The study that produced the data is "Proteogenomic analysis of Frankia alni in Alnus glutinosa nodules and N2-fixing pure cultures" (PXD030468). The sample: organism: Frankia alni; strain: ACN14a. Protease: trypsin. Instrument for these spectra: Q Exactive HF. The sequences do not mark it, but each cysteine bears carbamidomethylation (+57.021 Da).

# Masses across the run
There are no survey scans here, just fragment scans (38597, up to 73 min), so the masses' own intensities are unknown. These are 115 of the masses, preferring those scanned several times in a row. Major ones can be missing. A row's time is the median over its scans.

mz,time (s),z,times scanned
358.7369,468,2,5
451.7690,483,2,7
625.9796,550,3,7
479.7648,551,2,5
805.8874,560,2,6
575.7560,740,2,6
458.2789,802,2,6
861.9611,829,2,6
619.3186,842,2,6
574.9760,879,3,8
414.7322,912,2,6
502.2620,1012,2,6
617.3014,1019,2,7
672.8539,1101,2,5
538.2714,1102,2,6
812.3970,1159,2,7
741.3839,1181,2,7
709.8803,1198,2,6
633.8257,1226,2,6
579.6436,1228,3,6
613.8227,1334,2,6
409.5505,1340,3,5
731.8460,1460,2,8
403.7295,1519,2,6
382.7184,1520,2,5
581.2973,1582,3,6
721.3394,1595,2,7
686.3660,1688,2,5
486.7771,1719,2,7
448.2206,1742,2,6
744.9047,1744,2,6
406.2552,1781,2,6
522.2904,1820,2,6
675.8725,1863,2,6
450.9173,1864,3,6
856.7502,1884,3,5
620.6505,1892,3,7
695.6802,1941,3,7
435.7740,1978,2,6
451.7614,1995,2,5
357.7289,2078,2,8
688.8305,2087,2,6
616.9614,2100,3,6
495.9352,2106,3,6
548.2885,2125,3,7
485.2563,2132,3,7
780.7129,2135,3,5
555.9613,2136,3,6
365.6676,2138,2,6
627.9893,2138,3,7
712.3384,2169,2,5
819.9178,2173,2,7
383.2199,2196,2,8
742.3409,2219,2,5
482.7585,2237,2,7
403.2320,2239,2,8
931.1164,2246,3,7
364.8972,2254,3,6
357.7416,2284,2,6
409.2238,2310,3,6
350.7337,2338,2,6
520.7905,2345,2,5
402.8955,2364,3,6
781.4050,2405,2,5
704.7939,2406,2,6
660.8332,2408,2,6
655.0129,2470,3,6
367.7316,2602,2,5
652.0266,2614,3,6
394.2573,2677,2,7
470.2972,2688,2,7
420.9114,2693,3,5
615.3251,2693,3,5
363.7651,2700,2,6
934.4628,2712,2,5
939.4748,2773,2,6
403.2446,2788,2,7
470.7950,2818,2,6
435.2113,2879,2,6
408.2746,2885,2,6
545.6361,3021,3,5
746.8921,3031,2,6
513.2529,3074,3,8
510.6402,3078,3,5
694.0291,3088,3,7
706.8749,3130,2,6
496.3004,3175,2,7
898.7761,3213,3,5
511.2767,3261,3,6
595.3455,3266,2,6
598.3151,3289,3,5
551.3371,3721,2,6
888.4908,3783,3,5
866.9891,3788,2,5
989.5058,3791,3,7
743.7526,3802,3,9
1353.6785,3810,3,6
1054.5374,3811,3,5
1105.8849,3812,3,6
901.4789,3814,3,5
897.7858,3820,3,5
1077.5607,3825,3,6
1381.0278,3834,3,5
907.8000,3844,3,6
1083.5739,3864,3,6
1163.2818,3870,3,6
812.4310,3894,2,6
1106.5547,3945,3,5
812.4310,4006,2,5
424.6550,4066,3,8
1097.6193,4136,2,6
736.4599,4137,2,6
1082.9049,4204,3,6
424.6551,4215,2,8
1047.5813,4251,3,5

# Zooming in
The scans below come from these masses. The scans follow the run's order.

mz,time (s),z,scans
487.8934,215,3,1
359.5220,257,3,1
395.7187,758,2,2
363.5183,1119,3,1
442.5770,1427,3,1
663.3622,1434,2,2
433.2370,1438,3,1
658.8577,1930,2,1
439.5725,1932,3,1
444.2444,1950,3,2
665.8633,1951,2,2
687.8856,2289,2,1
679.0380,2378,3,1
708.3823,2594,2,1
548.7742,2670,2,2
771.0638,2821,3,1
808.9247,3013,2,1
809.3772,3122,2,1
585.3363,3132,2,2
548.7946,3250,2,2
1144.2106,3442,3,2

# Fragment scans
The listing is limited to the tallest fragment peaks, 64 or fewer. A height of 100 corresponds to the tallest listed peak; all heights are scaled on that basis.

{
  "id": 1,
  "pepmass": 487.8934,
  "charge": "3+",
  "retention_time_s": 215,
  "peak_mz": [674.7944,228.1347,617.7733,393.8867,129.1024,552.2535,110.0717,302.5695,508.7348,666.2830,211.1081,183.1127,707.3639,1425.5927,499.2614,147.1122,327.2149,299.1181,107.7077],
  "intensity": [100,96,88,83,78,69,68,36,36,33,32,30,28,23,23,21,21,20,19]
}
Shortlist:
* LNMSHGDHASHQK, probability 99%
Peak annotations: 110.0717 imm(H) | 129.1024 y1-H2O | 147.1122 y1 | 211.1081 b2-NH3 | 228.1347 b2 | 499.2614 y4 | 508.7348 y9(2+) | 552.2535 y10(2+) | 617.7733 y11(2+) | 666.2830 y12-NH3(2+) | 674.7944 y12(2+) | 707.3639 y6

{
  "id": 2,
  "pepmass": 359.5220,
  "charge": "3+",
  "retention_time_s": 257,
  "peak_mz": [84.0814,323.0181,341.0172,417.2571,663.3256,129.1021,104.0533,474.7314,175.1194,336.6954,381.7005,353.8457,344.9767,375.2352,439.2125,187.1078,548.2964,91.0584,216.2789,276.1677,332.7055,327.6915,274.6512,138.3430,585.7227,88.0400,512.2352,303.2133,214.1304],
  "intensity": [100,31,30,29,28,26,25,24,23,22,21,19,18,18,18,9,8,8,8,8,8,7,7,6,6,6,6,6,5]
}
Shortlist:
* KADVDMNKR, probability 99%
Peak annotations: 84.0814 imm(K-NH3) | 88.0400 imm(D) | 104.0533 imm(M) | 175.1194 y1 | 274.6512 y4(2+) | 303.2133 y2 | 353.8457 precursor-NH3(3+) | 381.7005 y6(2+) | 417.2571 y3 | 439.2125 y7(2+) | 474.7314 y8(2+) | 512.2352 b5-NH3 | 548.2964 y4 | 663.3256 y5

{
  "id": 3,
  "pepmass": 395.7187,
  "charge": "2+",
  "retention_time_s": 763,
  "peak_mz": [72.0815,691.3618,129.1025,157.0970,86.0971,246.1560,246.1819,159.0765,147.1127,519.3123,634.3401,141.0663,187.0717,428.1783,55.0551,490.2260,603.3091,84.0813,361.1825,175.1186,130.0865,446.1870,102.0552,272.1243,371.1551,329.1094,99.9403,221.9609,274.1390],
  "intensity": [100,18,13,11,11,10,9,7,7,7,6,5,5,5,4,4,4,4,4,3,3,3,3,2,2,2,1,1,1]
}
Shortlist:
* VGDSSVVK, probability 99%
Peak annotations: 72.0815 imm(V) | 84.0813 imm(K-NH3) | 129.1025 a2 | 130.0865 y1-NH3 | 147.1127 y1 | 157.0970 b2 | 246.1819 y2 | 272.1243 b3 | 274.1390 internal SSV | 428.1783 b5-H2O | 446.1870 b5 | 519.3123 y5 | 634.3401 y6 | 691.3618 y7

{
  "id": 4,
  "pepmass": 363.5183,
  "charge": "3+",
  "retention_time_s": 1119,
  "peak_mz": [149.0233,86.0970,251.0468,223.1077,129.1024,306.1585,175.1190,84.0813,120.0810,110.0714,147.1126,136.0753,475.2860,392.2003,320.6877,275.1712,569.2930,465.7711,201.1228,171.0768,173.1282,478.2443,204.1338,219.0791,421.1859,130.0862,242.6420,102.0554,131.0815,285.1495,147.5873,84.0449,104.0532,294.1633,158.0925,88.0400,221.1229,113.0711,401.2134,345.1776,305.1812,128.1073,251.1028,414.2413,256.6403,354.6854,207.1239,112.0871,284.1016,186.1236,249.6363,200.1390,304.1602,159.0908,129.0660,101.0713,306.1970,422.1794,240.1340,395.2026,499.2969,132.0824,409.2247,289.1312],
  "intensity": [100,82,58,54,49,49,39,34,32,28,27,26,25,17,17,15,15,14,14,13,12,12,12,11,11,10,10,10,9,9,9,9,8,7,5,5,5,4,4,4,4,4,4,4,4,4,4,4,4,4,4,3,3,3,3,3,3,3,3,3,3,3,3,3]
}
Shortlist:
* HRFAGVDMR, probability 99%
Peak annotations: 88.0400 imm(D) | 104.0532 imm(M) | 110.0714 imm(H) | 112.0871 imm(R-NH3) | 120.0810 imm(F) | 147.5873 b2(2+) | 158.0925 y1-NH3 | 175.1190 y1 | 221.1229 b3(2+) | 256.6403 b4(2+) | 285.1495 b5(2+) | 289.1312 y2-NH3 | 294.1633 b2 | 306.1585 y2 | 392.2003 b7(2+) | 421.1859 y3 | 569.2930 b5

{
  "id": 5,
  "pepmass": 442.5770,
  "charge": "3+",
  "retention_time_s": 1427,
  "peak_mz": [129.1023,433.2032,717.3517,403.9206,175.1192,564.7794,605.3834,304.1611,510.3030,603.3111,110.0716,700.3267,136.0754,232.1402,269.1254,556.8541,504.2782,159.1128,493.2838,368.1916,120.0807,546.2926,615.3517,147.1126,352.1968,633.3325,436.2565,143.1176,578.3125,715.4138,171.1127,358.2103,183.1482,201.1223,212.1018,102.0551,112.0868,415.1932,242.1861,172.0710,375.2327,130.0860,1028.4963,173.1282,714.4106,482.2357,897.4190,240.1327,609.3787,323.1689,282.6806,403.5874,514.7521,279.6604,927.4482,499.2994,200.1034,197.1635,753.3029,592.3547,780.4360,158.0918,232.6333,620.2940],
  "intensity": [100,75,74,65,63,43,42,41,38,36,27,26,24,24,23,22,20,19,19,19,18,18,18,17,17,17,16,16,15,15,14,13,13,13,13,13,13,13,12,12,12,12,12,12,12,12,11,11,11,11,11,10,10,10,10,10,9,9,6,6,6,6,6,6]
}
Shortlist:
* KIPNGVNGLEER, probability 70%
* KIPNGVNGIEER, probability 30%
The sequence fits with Ile and with Leu.
Peak annotations, assuming the first: 102.0551 imm(E) | 112.0868 imm(R-NH3) | 158.0918 y1-NH3 | 175.1192 y1 | 242.1861 b2 | 269.1254 internal PNG | 304.1611 y2 | 368.1916 internal PNGV | 415.1932 y3-H2O | 433.2032 y3 | 436.2565 b4-NH3 | 482.2357 internal PNGVN | 510.3030 b5 | 546.2926 y4 | 603.3111 y5 | 700.3267 y6-NH3 | 717.3517 y6 | 780.4360 b8

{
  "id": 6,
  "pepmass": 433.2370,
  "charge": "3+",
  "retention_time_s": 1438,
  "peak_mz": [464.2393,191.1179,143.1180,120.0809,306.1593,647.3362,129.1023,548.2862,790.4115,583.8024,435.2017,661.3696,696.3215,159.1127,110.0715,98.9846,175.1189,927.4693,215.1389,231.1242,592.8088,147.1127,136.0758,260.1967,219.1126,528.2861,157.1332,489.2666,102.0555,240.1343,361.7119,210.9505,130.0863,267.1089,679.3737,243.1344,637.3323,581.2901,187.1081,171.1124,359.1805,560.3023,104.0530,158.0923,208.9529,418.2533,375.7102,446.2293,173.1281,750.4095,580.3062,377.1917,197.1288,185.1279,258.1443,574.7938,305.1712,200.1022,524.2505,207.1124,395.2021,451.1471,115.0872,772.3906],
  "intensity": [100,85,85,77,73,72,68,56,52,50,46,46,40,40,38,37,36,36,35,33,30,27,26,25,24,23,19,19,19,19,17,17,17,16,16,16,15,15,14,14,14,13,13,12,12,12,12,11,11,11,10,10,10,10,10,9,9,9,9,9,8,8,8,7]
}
Shortlist:
* LEKHELLEMR, probability 50%
* IEKHELLEMR, probability 50%
The sequence fits with Ile and with Leu.
Peak annotations, assuming the first: 102.0555 imm(E) | 104.0530 imm(M) | 110.0715 imm(H) | 158.0923 y1-NH3 | 175.1189 y1 | 215.1389 a2 | 240.1343 internal EK-H2O | 243.1344 b2 | 258.1443 internal EK | 267.1089 internal HE | 306.1593 y2 | 375.7102 b6(2+) | 377.1917 internal EKH-H2O | 395.2021 internal EKH | 435.2017 y3 | 464.2393 y7(2+) | 528.2861 y8(2+) | 548.2862 y4 | 583.8024 y9-H2O(2+) | 592.8088 y9(2+) | 637.3323 b5 | 661.3696 y5 | 750.4095 b6 | 790.4115 y6 | 927.4693 y7

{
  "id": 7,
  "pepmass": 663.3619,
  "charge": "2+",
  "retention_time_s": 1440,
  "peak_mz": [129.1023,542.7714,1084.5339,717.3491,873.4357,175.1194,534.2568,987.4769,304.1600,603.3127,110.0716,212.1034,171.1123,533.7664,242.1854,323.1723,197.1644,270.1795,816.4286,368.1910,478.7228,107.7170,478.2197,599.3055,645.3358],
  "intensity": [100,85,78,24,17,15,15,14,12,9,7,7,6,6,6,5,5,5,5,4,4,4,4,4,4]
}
Shortlist:
* KIPNGVNGLEER, probability 70%
* KIPNGVNGIEER, probability 30%
The sequence fits with Ile and with Leu.
Peak annotations, assuming the first: 171.1123 internal GL | 175.1194 y1 | 212.1034 internal PN | 242.1854 b2 | 304.1600 y2 | 368.1910 internal PNGV | 533.7664 y10-H2O(2+) | 534.2568 y10-NH3(2+) | 542.7714 y10(2+) | 599.3055 y11(2+) | 603.3127 y5 | 717.3491 y6 | 816.4286 y7 | 873.4357 y8 | 987.4769 y9 | 1084.5339 y10

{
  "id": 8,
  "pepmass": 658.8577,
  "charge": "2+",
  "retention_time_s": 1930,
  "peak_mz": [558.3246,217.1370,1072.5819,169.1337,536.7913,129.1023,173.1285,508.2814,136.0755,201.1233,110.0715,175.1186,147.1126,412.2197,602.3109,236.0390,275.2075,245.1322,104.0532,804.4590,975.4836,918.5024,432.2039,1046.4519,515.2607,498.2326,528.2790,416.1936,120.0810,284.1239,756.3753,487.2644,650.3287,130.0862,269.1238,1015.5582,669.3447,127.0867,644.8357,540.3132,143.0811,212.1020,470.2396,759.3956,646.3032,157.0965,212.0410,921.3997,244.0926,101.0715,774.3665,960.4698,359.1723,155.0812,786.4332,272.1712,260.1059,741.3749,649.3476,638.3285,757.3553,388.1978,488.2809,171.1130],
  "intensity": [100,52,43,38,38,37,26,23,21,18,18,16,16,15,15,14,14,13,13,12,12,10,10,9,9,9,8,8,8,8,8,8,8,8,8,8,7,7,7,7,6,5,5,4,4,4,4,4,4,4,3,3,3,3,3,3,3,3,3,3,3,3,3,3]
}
Shortlist:
* IMGPNFVPGEKK, probability 99%
Peak annotations: 104.0532 imm(M) | 120.0810 imm(F) | 127.0867 internal GP-CO | 129.1023 y1-H2O | 130.0862 y1-NH3 | 147.1126 y1 | 155.0812 internal GP | 212.1020 internal PN | 217.1370 a2 | 245.1322 b2 | 269.1238 internal GPN | 275.2075 y2 | 284.1239 internal PGE | 359.1723 internal PNF | 412.2197 internal PGEK | 416.1936 internal GPNF | 508.2814 y9(2+) | 528.2790 y10-NH3(2+) | 536.7913 y10(2+) | 540.3132 y5-H2O | 558.3246 y5 | 602.3109 y11(2+) | 741.3749 b7-H2O | 804.4590 y7 | 918.5024 y8 | 1015.5582 y9 | 1072.5819 y10

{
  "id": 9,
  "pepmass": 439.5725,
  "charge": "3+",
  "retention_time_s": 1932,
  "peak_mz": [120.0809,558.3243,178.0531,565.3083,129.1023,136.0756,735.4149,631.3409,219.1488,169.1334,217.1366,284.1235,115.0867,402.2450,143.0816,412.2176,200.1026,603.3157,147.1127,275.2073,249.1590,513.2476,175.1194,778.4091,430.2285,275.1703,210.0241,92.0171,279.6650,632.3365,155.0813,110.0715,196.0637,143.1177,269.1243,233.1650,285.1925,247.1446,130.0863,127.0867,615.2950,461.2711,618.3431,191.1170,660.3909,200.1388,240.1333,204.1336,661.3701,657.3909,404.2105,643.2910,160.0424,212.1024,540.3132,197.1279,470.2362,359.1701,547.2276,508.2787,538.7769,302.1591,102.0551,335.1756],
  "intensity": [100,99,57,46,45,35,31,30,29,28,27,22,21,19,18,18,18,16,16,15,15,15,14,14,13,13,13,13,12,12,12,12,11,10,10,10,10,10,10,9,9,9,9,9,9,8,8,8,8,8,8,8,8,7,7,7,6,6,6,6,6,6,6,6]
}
Same neutral mass as scan 8, at another charge and at about the same time. The peaks in common include that scan's y1, y2, y5 and y9(2+).
Shortlist:
* IMGPNFVPGEKK, probability 99%
Peak annotations: 102.0551 imm(E) | 120.0809 imm(F) | 129.1023 y1-H2O | 130.0863 y1-NH3 | 147.1127 y1 | 217.1366 a2 | 269.1243 internal GPN | 275.2073 y2 | 279.6650 y5(2+) | 284.1235 internal PGE | 359.1701 internal PNF | 412.2176 internal PGEK | 461.2711 y4 | 508.2787 y9(2+) | 513.2476 b5 | 540.3132 y5-H2O | 558.3243 y5 | 643.2910 b6-NH3 | 657.3909 y6
Apparently also in the isolation window: AAGIYGGLR, 2+, precursor 439.25. Ions: 143.0816 b2 | 175.1194 y1 | 200.1026 b3 | 402.2450 y4 | 565.3083 y5 | 735.4149 y7

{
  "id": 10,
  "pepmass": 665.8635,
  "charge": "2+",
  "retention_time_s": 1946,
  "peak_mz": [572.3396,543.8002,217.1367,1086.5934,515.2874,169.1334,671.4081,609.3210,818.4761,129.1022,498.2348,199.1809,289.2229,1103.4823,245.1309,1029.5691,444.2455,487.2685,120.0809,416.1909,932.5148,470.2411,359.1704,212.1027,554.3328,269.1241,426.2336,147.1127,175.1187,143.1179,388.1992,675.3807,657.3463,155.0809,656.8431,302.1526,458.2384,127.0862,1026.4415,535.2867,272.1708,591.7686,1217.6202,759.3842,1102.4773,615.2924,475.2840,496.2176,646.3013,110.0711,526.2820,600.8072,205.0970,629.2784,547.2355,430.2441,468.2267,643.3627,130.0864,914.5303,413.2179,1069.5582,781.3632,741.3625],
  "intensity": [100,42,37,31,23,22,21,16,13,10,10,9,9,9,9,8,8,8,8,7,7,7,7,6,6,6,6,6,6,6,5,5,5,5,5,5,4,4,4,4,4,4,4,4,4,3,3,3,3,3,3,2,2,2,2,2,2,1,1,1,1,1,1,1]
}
Compared with scan 8, this peptide measures about 14.01 Da heavier. The peaks in common include that scan's b2 and y1. Shifted by that mass: scan 8's y2 to 289.2229, y5 to 572.3396, y7 to 818.4761, y8 to 932.5148, y9 to 1029.5691.
Shortlist:
* IMGPNFVPGEK[Methyl]K, probability 85%
Peak annotations: 120.0809 imm(F) | 127.0862 internal GP-CO | 129.1022 y1-H2O | 130.0864 y1-NH3 | 147.1127 y1 | 155.0809 internal GP | 212.1027 internal PN | 217.1367 a2 | 245.1309 b2 | 269.1241 internal GPN | 289.2229 y2 | 302.1526 b3 | 359.1704 internal PNF | 416.1909 internal GPNF | 426.2336 internal PGEK[Methyl] | 458.2384 internal PNFV | 475.2840 y4 | 496.2176 b5-NH3 | 515.2874 y9(2+) | 535.2867 y10-NH3(2+) | 543.8002 y10(2+) | 554.3328 y5-H2O | 572.3396 y5 | 600.8072 y11-NH3(2+) | 609.3210 y11(2+) | 657.3463 precursor-NH3(2+) | 671.4081 y6 | 759.3842 b7 | 818.4761 y7 | 932.5148 y8 | 1029.5691 y9 | 1069.5582 y10-NH3 | 1086.5934 y10

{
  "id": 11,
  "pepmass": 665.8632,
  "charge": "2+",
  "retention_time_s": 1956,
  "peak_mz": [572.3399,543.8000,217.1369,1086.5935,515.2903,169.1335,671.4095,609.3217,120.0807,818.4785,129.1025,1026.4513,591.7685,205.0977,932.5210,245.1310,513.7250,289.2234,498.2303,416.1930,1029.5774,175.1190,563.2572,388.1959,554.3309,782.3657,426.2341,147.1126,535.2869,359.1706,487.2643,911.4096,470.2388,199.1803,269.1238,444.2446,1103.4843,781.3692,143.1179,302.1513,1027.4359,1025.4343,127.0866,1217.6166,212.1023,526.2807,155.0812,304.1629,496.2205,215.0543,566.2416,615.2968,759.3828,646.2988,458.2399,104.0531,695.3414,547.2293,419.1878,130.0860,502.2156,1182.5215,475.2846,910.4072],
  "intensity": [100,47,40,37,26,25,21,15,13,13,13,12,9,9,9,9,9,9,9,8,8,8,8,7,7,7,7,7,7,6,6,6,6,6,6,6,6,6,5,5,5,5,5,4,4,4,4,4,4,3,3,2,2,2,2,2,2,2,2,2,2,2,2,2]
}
The same precursor as scan 10 and at about the same time. Shared peaks include that scan's y6, y7, y8, y9, y9(2+), y10, y10(2+) and y11(2+).
Shortlist:
* IMGPNFVPGEK[Methyl]K, probability 85%
Peak annotations: 104.0531 imm(M) | 120.0807 imm(F) | 127.0866 internal GP-CO | 129.1025 y1-H2O | 130.0860 y1-NH3 | 147.1126 y1 | 155.0812 internal GP | 212.1023 internal PN | 217.1369 a2 | 245.1310 b2 | 269.1238 internal GPN | 289.2234 y2 | 302.1513 b3 | 359.1706 internal PNF | 416.1930 internal GPNF | 426.2341 internal PGEK[Methyl] | 458.2399 internal PNFV | 475.2846 y4 | 496.2205 b5-NH3 | 515.2903 y9(2+) | 535.2869 y10-NH3(2+) | 543.8000 y10(2+) | 554.3309 y5-H2O | 572.3399 y5 | 609.3217 y11(2+) | 671.4095 y6 | 759.3828 b7 | 818.4785 y7 | 932.5210 y8 | 1029.5774 y9 | 1086.5935 y10

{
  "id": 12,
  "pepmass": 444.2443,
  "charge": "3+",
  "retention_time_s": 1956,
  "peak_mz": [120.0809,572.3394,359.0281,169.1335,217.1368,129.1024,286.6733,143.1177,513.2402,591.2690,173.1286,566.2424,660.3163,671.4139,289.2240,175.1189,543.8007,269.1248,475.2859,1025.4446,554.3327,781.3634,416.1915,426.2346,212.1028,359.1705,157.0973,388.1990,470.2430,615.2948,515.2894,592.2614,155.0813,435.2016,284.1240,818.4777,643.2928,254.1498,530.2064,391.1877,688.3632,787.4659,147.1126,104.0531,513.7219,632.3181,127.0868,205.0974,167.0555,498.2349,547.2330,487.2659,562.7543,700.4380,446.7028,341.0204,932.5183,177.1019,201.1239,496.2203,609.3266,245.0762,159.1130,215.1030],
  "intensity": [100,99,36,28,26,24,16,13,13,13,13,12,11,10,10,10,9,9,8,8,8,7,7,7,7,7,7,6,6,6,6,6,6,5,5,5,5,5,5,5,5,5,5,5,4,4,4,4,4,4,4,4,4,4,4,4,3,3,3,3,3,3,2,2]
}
Same neutral mass as scan 11, at another charge and at about the same time. The peaks in common include that scan's y2, y4, y5, y6, y7, y8, y9(2+) and y10(2+).
Shortlist:
* IMGPNFVPGEK[Methyl]K, probability 80%
* IMGPNFVPGE[Methyl]KK, probability 5%
Positional isomers that this scan does not fully resolve.
Peak annotations, assuming the first: 104.0531 imm(M) | 120.0809 imm(F) | 127.0868 internal GP-CO | 129.1024 y1-H2O | 147.1126 y1 | 155.0813 internal GP | 201.1239 y3-NH3(2+) | 212.1028 internal PN | 217.1368 a2 | 254.1498 internal VPG | 269.1248 internal GPN | 284.1240 internal PGE | 286.6733 y5(2+) | 289.2240 y2 | 359.1705 internal PNF | 416.1915 internal GPNF | 426.2346 internal PGEK[Methyl] | 475.2859 y4 | 496.2203 b5-NH3 | 515.2894 y9(2+) | 543.8007 y10(2+) | 554.3327 y5-H2O | 572.3394 y5 | 632.3181 a6 | 643.2928 b6-NH3 | 660.3163 b6 | 671.4139 y6 | 818.4777 y7 | 932.5183 y8

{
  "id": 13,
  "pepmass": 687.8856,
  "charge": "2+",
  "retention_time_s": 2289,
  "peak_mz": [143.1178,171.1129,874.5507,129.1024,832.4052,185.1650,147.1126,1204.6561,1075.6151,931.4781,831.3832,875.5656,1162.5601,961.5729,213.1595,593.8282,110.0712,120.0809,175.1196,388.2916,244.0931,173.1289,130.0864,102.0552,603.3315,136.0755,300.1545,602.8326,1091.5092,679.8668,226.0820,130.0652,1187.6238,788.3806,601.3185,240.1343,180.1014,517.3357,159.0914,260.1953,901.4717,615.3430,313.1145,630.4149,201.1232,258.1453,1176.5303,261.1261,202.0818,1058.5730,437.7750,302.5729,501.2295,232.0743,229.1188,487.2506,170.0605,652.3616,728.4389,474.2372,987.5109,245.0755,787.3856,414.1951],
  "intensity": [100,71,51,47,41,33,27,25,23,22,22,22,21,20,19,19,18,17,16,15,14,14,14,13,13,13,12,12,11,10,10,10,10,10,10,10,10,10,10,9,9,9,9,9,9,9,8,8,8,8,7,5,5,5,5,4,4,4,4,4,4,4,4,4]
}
Shortlist:
* AVENSPFLEKLK, probability 99%
Peak annotations: 102.0552 imm(E) | 120.0809 imm(F) | 129.1024 y1-H2O | 130.0864 y1-NH3 | 143.1178 a2 | 147.1126 y1 | 171.1129 b2 | 201.1232 internal VE-CO | 202.0818 internal NS | 226.0820 internal EN-H2O | 229.1188 internal VE | 240.1343 internal EK-H2O | 244.0931 internal EN | 258.1453 internal EK | 260.1953 y2 | 300.1545 b3 | 388.2916 y3 | 414.1951 b4 | 437.7750 y7(2+) | 501.2295 b5 | 517.3357 y4 | 593.8282 y10-H2O(2+) | 602.8326 y10(2+) | 603.3315 y10(2+) 13C | 630.4149 y5 | 652.3616 y11(2+) | 728.4389 internal PFLEKL | 874.5507 y7 | 961.5729 y8 | 1058.5730 y9-NH3 | 1075.6151 y9 | 1187.6238 y10-NH3 | 1204.6561 y10

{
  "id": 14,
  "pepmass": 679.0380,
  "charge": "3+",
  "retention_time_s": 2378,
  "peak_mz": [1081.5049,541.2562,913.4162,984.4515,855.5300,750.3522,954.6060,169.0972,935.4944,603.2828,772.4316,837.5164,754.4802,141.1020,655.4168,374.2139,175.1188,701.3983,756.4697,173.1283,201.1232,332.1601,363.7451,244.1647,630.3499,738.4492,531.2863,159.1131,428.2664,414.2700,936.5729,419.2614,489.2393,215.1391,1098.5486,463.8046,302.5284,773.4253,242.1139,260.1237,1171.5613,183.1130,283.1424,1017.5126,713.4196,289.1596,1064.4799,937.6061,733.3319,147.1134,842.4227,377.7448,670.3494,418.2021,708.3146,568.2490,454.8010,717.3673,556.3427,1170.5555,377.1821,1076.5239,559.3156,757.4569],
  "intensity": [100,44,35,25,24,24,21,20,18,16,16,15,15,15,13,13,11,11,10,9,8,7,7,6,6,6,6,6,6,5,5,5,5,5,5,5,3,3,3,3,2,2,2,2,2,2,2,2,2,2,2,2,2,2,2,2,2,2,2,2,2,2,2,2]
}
Shortlist:
* KIKDAVVTVPAYFNDAQR, probability 99%
Peak annotations: 141.1020 internal PA-CO | 169.0972 internal PA | 173.1283 internal VT-CO | 175.1188 y1 | 183.1130 internal VT-H2O | 201.1232 internal VT | 332.1601 internal PAY | 374.2139 y3 | 377.7448 b7(2+) | 419.2614 b8-H2O(2+) | 428.2664 b8(2+) | 489.2393 y4 | 541.2562 y9(2+) | 556.3427 b5 | 603.2828 y5 | 655.4168 b6 | 733.3319 y6-NH3 | 750.3522 y6 | 754.4802 b7 | 837.5164 b8-H2O | 855.5300 b8 | 913.4162 y7 | 954.6060 b9 | 984.4515 y8 | 1064.4799 y9-NH3 | 1081.5049 y9

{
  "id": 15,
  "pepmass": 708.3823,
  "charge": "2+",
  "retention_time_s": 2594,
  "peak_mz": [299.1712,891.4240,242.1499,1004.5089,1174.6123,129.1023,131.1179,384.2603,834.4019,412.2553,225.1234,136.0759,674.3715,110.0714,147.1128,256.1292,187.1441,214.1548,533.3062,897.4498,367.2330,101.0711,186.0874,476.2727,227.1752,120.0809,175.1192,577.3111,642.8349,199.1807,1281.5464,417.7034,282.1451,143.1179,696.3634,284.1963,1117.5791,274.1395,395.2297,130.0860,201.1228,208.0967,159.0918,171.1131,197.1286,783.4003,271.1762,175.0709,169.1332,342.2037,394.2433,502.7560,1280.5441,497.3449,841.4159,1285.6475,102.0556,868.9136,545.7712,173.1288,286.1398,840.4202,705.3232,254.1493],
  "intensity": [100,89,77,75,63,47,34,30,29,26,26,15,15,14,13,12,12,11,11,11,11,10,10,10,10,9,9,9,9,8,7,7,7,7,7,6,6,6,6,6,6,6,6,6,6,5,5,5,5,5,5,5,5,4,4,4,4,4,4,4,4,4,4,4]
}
Shortlist:
* IQGIIGPCTSLEK, probability 99%
Peak annotations: 101.0711 imm(Q) | 102.0556 imm(E) | 129.1023 y1-H2O | 130.0860 y1-NH3 | 143.1179 internal GI-CO | 147.1128 y1 | 171.1131 internal GI | 173.1288 internal SL-CO | 186.0874 internal QG | 199.1807 internal II-CO | 201.1228 internal SL | 214.1548 a2 | 225.1234 b2-NH3 | 227.1752 internal II | 242.1499 b2 | 271.1762 a3 | 282.1451 b3-NH3 | 284.1963 internal GII | 299.1712 b3 | 384.2603 a4 | 394.2433 b4-H2O | 395.2297 b4-NH3 | 412.2553 b4 | 417.7034 y7(2+) | 476.2727 y4 | 502.7560 y9(2+) | 642.8349 y12-H2O(2+) | 834.4019 y7 | 891.4240 y8 | 1004.5089 y9 | 1174.6123 y11 | 1285.6475 y12-NH3

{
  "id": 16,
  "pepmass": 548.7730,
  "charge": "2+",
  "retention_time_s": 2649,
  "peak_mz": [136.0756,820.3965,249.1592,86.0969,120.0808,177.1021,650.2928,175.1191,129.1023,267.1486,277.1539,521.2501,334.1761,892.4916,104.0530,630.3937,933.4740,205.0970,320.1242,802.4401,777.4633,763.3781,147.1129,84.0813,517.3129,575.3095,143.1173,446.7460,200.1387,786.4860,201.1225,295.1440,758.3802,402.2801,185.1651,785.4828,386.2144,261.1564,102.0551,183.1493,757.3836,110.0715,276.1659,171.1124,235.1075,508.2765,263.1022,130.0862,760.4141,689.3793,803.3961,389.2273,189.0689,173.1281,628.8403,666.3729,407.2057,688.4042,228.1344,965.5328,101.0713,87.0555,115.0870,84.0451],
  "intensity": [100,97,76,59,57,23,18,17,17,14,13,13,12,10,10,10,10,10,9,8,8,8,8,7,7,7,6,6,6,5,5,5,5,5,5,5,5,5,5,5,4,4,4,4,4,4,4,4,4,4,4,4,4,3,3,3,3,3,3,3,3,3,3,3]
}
Shortlist:
* YLGLENMTR, probability 90%
Peak annotations: 84.0451 imm(E-H2O) | 86.0969 imm(L/I) | 87.0555 imm(N) | 102.0551 imm(E) | 104.0530 imm(M) | 136.0756 imm(Y) | 143.1173 internal LG-CO | 171.1124 internal LG | 175.1191 y1 | 249.1592 a2 | 276.1659 y2 | 277.1539 b2 | 334.1761 b3 | 407.2057 y3 | 521.2501 y4 | 650.2928 y5 | 763.3781 y6 | 820.3965 y7 | 933.4740 y8

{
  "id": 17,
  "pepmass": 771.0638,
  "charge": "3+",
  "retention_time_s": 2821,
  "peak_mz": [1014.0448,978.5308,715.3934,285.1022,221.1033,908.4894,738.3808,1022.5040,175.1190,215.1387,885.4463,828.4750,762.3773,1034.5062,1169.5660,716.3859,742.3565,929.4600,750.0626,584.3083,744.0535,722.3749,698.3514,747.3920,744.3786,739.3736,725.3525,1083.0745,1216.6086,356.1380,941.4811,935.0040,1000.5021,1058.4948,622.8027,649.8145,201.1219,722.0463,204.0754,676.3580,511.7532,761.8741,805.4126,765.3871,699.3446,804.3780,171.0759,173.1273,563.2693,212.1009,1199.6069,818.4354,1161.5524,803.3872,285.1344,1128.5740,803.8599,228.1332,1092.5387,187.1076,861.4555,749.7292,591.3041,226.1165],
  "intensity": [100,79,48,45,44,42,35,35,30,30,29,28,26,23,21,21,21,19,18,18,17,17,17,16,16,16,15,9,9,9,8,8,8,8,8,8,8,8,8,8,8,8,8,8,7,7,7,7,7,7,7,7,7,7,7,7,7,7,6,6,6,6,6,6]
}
Shortlist:
* M[Oxidation]HASFIRPGGVAQDLPLGLCR, probability 90%
Peak annotations: 175.1190 y1 | 212.1009 internal PGG | 221.1033 b2-CH4SO | 228.1332 internal GVA | 285.1022 b2 | 356.1380 b3 | 698.3514 y6-NH3 | 715.3934 y6 | 742.3565 b14(2+) | 749.7292 precursor-CH4SO(3+) | 765.3871 precursor-NH3(3+) | 828.4750 y7 | 935.0040 y17(2+) | 978.5308 y18(2+) | 1014.0448 y19(2+) | 1169.5660 b11

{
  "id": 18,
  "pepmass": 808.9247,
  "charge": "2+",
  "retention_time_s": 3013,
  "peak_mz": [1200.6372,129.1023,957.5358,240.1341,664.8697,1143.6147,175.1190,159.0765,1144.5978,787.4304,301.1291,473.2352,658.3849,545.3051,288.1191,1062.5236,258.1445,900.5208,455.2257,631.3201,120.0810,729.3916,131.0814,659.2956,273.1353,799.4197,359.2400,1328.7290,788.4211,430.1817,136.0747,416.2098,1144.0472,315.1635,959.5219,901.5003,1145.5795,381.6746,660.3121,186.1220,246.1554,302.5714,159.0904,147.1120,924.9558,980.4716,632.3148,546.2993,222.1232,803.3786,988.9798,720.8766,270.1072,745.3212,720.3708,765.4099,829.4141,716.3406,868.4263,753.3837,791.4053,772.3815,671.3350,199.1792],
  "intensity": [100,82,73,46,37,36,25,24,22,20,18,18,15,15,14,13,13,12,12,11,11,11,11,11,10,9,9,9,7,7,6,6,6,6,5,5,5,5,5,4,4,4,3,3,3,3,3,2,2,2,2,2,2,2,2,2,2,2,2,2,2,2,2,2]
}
Shortlist: none found

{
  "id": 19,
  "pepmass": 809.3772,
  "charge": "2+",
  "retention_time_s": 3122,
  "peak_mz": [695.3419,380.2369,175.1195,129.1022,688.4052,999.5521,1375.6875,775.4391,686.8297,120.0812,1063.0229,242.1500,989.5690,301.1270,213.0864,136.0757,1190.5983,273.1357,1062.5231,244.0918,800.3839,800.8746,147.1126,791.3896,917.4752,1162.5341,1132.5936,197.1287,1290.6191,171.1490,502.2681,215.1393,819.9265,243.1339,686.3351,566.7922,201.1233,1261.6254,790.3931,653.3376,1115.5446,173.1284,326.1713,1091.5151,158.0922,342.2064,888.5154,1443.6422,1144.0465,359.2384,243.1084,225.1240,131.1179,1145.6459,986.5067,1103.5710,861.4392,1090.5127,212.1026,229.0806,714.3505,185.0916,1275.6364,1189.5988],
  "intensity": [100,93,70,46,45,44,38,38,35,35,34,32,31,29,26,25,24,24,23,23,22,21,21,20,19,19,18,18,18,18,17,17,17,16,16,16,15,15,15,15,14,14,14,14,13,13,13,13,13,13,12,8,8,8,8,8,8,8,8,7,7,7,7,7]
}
Shortlist: none found

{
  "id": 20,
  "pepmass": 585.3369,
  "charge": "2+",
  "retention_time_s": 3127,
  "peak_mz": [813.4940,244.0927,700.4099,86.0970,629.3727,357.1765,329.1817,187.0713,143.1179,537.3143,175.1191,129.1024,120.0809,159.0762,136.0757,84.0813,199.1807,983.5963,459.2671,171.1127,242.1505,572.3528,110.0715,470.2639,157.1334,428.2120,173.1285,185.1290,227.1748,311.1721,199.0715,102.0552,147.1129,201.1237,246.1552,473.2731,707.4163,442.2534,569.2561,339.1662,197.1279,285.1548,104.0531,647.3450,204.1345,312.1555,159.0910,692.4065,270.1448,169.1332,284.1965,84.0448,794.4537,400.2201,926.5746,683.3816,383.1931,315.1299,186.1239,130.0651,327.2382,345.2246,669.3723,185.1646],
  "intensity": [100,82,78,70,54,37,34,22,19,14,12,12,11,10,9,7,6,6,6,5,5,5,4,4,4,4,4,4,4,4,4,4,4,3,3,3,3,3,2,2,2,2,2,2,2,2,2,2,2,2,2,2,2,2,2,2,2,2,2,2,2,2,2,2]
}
Shortlist: unknown

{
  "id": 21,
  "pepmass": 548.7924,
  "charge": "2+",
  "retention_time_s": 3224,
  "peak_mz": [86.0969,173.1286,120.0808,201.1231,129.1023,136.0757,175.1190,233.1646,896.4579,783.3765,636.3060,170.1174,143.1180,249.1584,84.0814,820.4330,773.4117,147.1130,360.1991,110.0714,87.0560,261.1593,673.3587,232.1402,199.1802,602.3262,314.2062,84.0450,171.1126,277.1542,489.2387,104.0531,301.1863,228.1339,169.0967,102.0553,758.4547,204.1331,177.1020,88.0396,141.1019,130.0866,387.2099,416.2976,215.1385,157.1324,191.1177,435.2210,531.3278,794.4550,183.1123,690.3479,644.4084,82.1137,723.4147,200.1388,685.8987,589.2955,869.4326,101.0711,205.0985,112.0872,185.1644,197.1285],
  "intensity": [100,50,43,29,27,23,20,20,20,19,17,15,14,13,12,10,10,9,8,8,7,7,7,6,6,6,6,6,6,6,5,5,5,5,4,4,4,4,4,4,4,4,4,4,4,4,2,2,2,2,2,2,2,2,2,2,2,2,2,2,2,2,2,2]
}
Shortlist:
* SILFFEGQR, probability 45%
* SIIFFEGQR, probability 45%
The sequence fits with Ile and with Leu.
Peak annotations, assuming the first: 84.0450 imm(E-H2O) | 86.0969 imm(L/I) | 101.0711 imm(Q) | 102.0553 imm(E) | 112.0872 imm(R-NH3) | 120.0808 imm(F) | 173.1286 a2 | 175.1190 y1 | 183.1123 b2-H2O | 201.1231 b2 | 233.1646 internal LF-CO | 261.1593 internal LF | 314.2062 b3 | 360.1991 y3 | 489.2387 y4 | 636.3060 y5 | 783.3765 y6 | 896.4579 y7

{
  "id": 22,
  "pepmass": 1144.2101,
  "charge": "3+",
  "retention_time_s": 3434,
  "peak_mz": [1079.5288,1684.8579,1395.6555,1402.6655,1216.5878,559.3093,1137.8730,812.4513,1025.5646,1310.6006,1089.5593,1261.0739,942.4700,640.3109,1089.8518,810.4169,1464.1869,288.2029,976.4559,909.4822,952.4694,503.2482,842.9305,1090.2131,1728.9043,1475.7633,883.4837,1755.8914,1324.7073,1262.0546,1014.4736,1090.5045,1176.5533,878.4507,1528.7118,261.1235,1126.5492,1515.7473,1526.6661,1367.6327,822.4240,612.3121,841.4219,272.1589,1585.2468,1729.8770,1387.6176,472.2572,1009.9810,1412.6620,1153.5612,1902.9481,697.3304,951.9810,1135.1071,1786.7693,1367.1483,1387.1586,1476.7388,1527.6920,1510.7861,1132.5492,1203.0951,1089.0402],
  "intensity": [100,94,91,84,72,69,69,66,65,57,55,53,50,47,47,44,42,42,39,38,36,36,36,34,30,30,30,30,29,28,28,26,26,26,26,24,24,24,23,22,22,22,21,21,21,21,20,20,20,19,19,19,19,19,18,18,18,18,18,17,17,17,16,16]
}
Shortlist:
* YPIEHGIVSNWDDMEKIWHHTFYNELR picked at isotope +1, probability 99%
Peak annotations: 261.1235 b2 | 288.2029 y2 | 503.2482 b4 | 612.3121 a5 | 640.3109 b5 | 697.3304 b6 | 810.4169 b7 | 822.4240 y12(2+) | 841.4219 y6 | 909.4822 b8 | 942.4700 y7 | 952.4694 y14(2+) | 1009.9810 y15(2+) | 1014.4736 b17(2+) | 1079.5288 y8 | 1137.8730 precursor-H2O(3+) | 1216.5878 y9 | 1261.0739 y19(2+) | 1310.6006 y20(2+) | 1367.1483 y21(2+) | 1387.1586 y22-NH3(2+) | 1395.6555 y22(2+) | 1402.6655 y10 | 1464.1869 y23(2+) | 1515.7473 y11 | 1528.7118 y24(2+) | 1585.2468 y25(2+) | 1786.7693 b15

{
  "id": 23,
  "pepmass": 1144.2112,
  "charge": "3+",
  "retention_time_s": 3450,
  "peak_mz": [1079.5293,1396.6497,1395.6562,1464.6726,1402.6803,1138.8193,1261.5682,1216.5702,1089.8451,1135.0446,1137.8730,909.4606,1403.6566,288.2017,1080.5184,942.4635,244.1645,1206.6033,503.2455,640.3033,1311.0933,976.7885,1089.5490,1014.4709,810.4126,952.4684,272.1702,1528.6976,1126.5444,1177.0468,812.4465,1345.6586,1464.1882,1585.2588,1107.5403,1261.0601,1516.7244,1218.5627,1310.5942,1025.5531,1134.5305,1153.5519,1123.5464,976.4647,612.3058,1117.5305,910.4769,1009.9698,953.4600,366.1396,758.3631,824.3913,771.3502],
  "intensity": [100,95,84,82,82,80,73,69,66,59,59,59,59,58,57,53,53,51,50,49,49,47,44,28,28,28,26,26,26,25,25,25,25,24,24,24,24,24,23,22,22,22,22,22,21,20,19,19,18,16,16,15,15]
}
Shortlist:
* YPIEHGIVSNWDDMEKIWHHTFYNELR picked at isotope +1, probability 99%
Peak annotations: 288.2017 y2 | 503.2455 b4 | 640.3033 b5 | 758.3631 y11(2+) | 810.4126 b7 | 824.3913 y6-NH3 | 942.4635 y7 | 952.4684 y14(2+) | 1009.9698 y15(2+) | 1014.4709 b17(2+) | 1079.5293 y8 | 1107.5403 b18(2+) | 1137.8730 precursor-H2O(3+) | 1216.5702 y9 | 1261.0601 y19(2+) | 1261.5682 y19(2+) 13C | 1310.5942 y20(2+) | 1311.0933 y20(2+) 13C | 1395.6562 y22(2+) | 1402.6803 y10 | 1464.1882 y23(2+) | 1528.6976 y24(2+) | 1585.2588 y25(2+)

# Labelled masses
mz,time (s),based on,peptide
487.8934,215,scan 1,LNMSHGDHASHQK
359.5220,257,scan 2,KADVDMNKR
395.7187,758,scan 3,VGDSSVVK
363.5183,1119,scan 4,HRFAGVDMR
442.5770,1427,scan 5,KIPNGVNGLEER (I or L uncertain)
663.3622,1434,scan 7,KIPNGVNGLEER (I or L uncertain)
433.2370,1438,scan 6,LEKHELLEMR (I or L uncertain)
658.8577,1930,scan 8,IMGPNFVPGEKK
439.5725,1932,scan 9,IMGPNFVPGEKK
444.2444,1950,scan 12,IMGPNFVPGEK[Methyl]K (site uncertain)
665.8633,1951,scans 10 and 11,IMGPNFVPGEK[Methyl]K
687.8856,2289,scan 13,AVENSPFLEKLK
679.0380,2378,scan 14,KIKDAVVTVPAYFNDAQR
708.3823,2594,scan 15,IQGIIGPCTSLEK
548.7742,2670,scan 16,YLGLENMTR
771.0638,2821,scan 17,M[Oxidation]HASFIRPGGVAQDLPLGLCR
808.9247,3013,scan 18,no label
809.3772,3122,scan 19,no label
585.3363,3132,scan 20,no label
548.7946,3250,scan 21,SILFFEGQR (I or L uncertain)
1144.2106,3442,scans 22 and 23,YPIEHGIVSNWDDMEKIWHHTFYNELR picked at isotope +1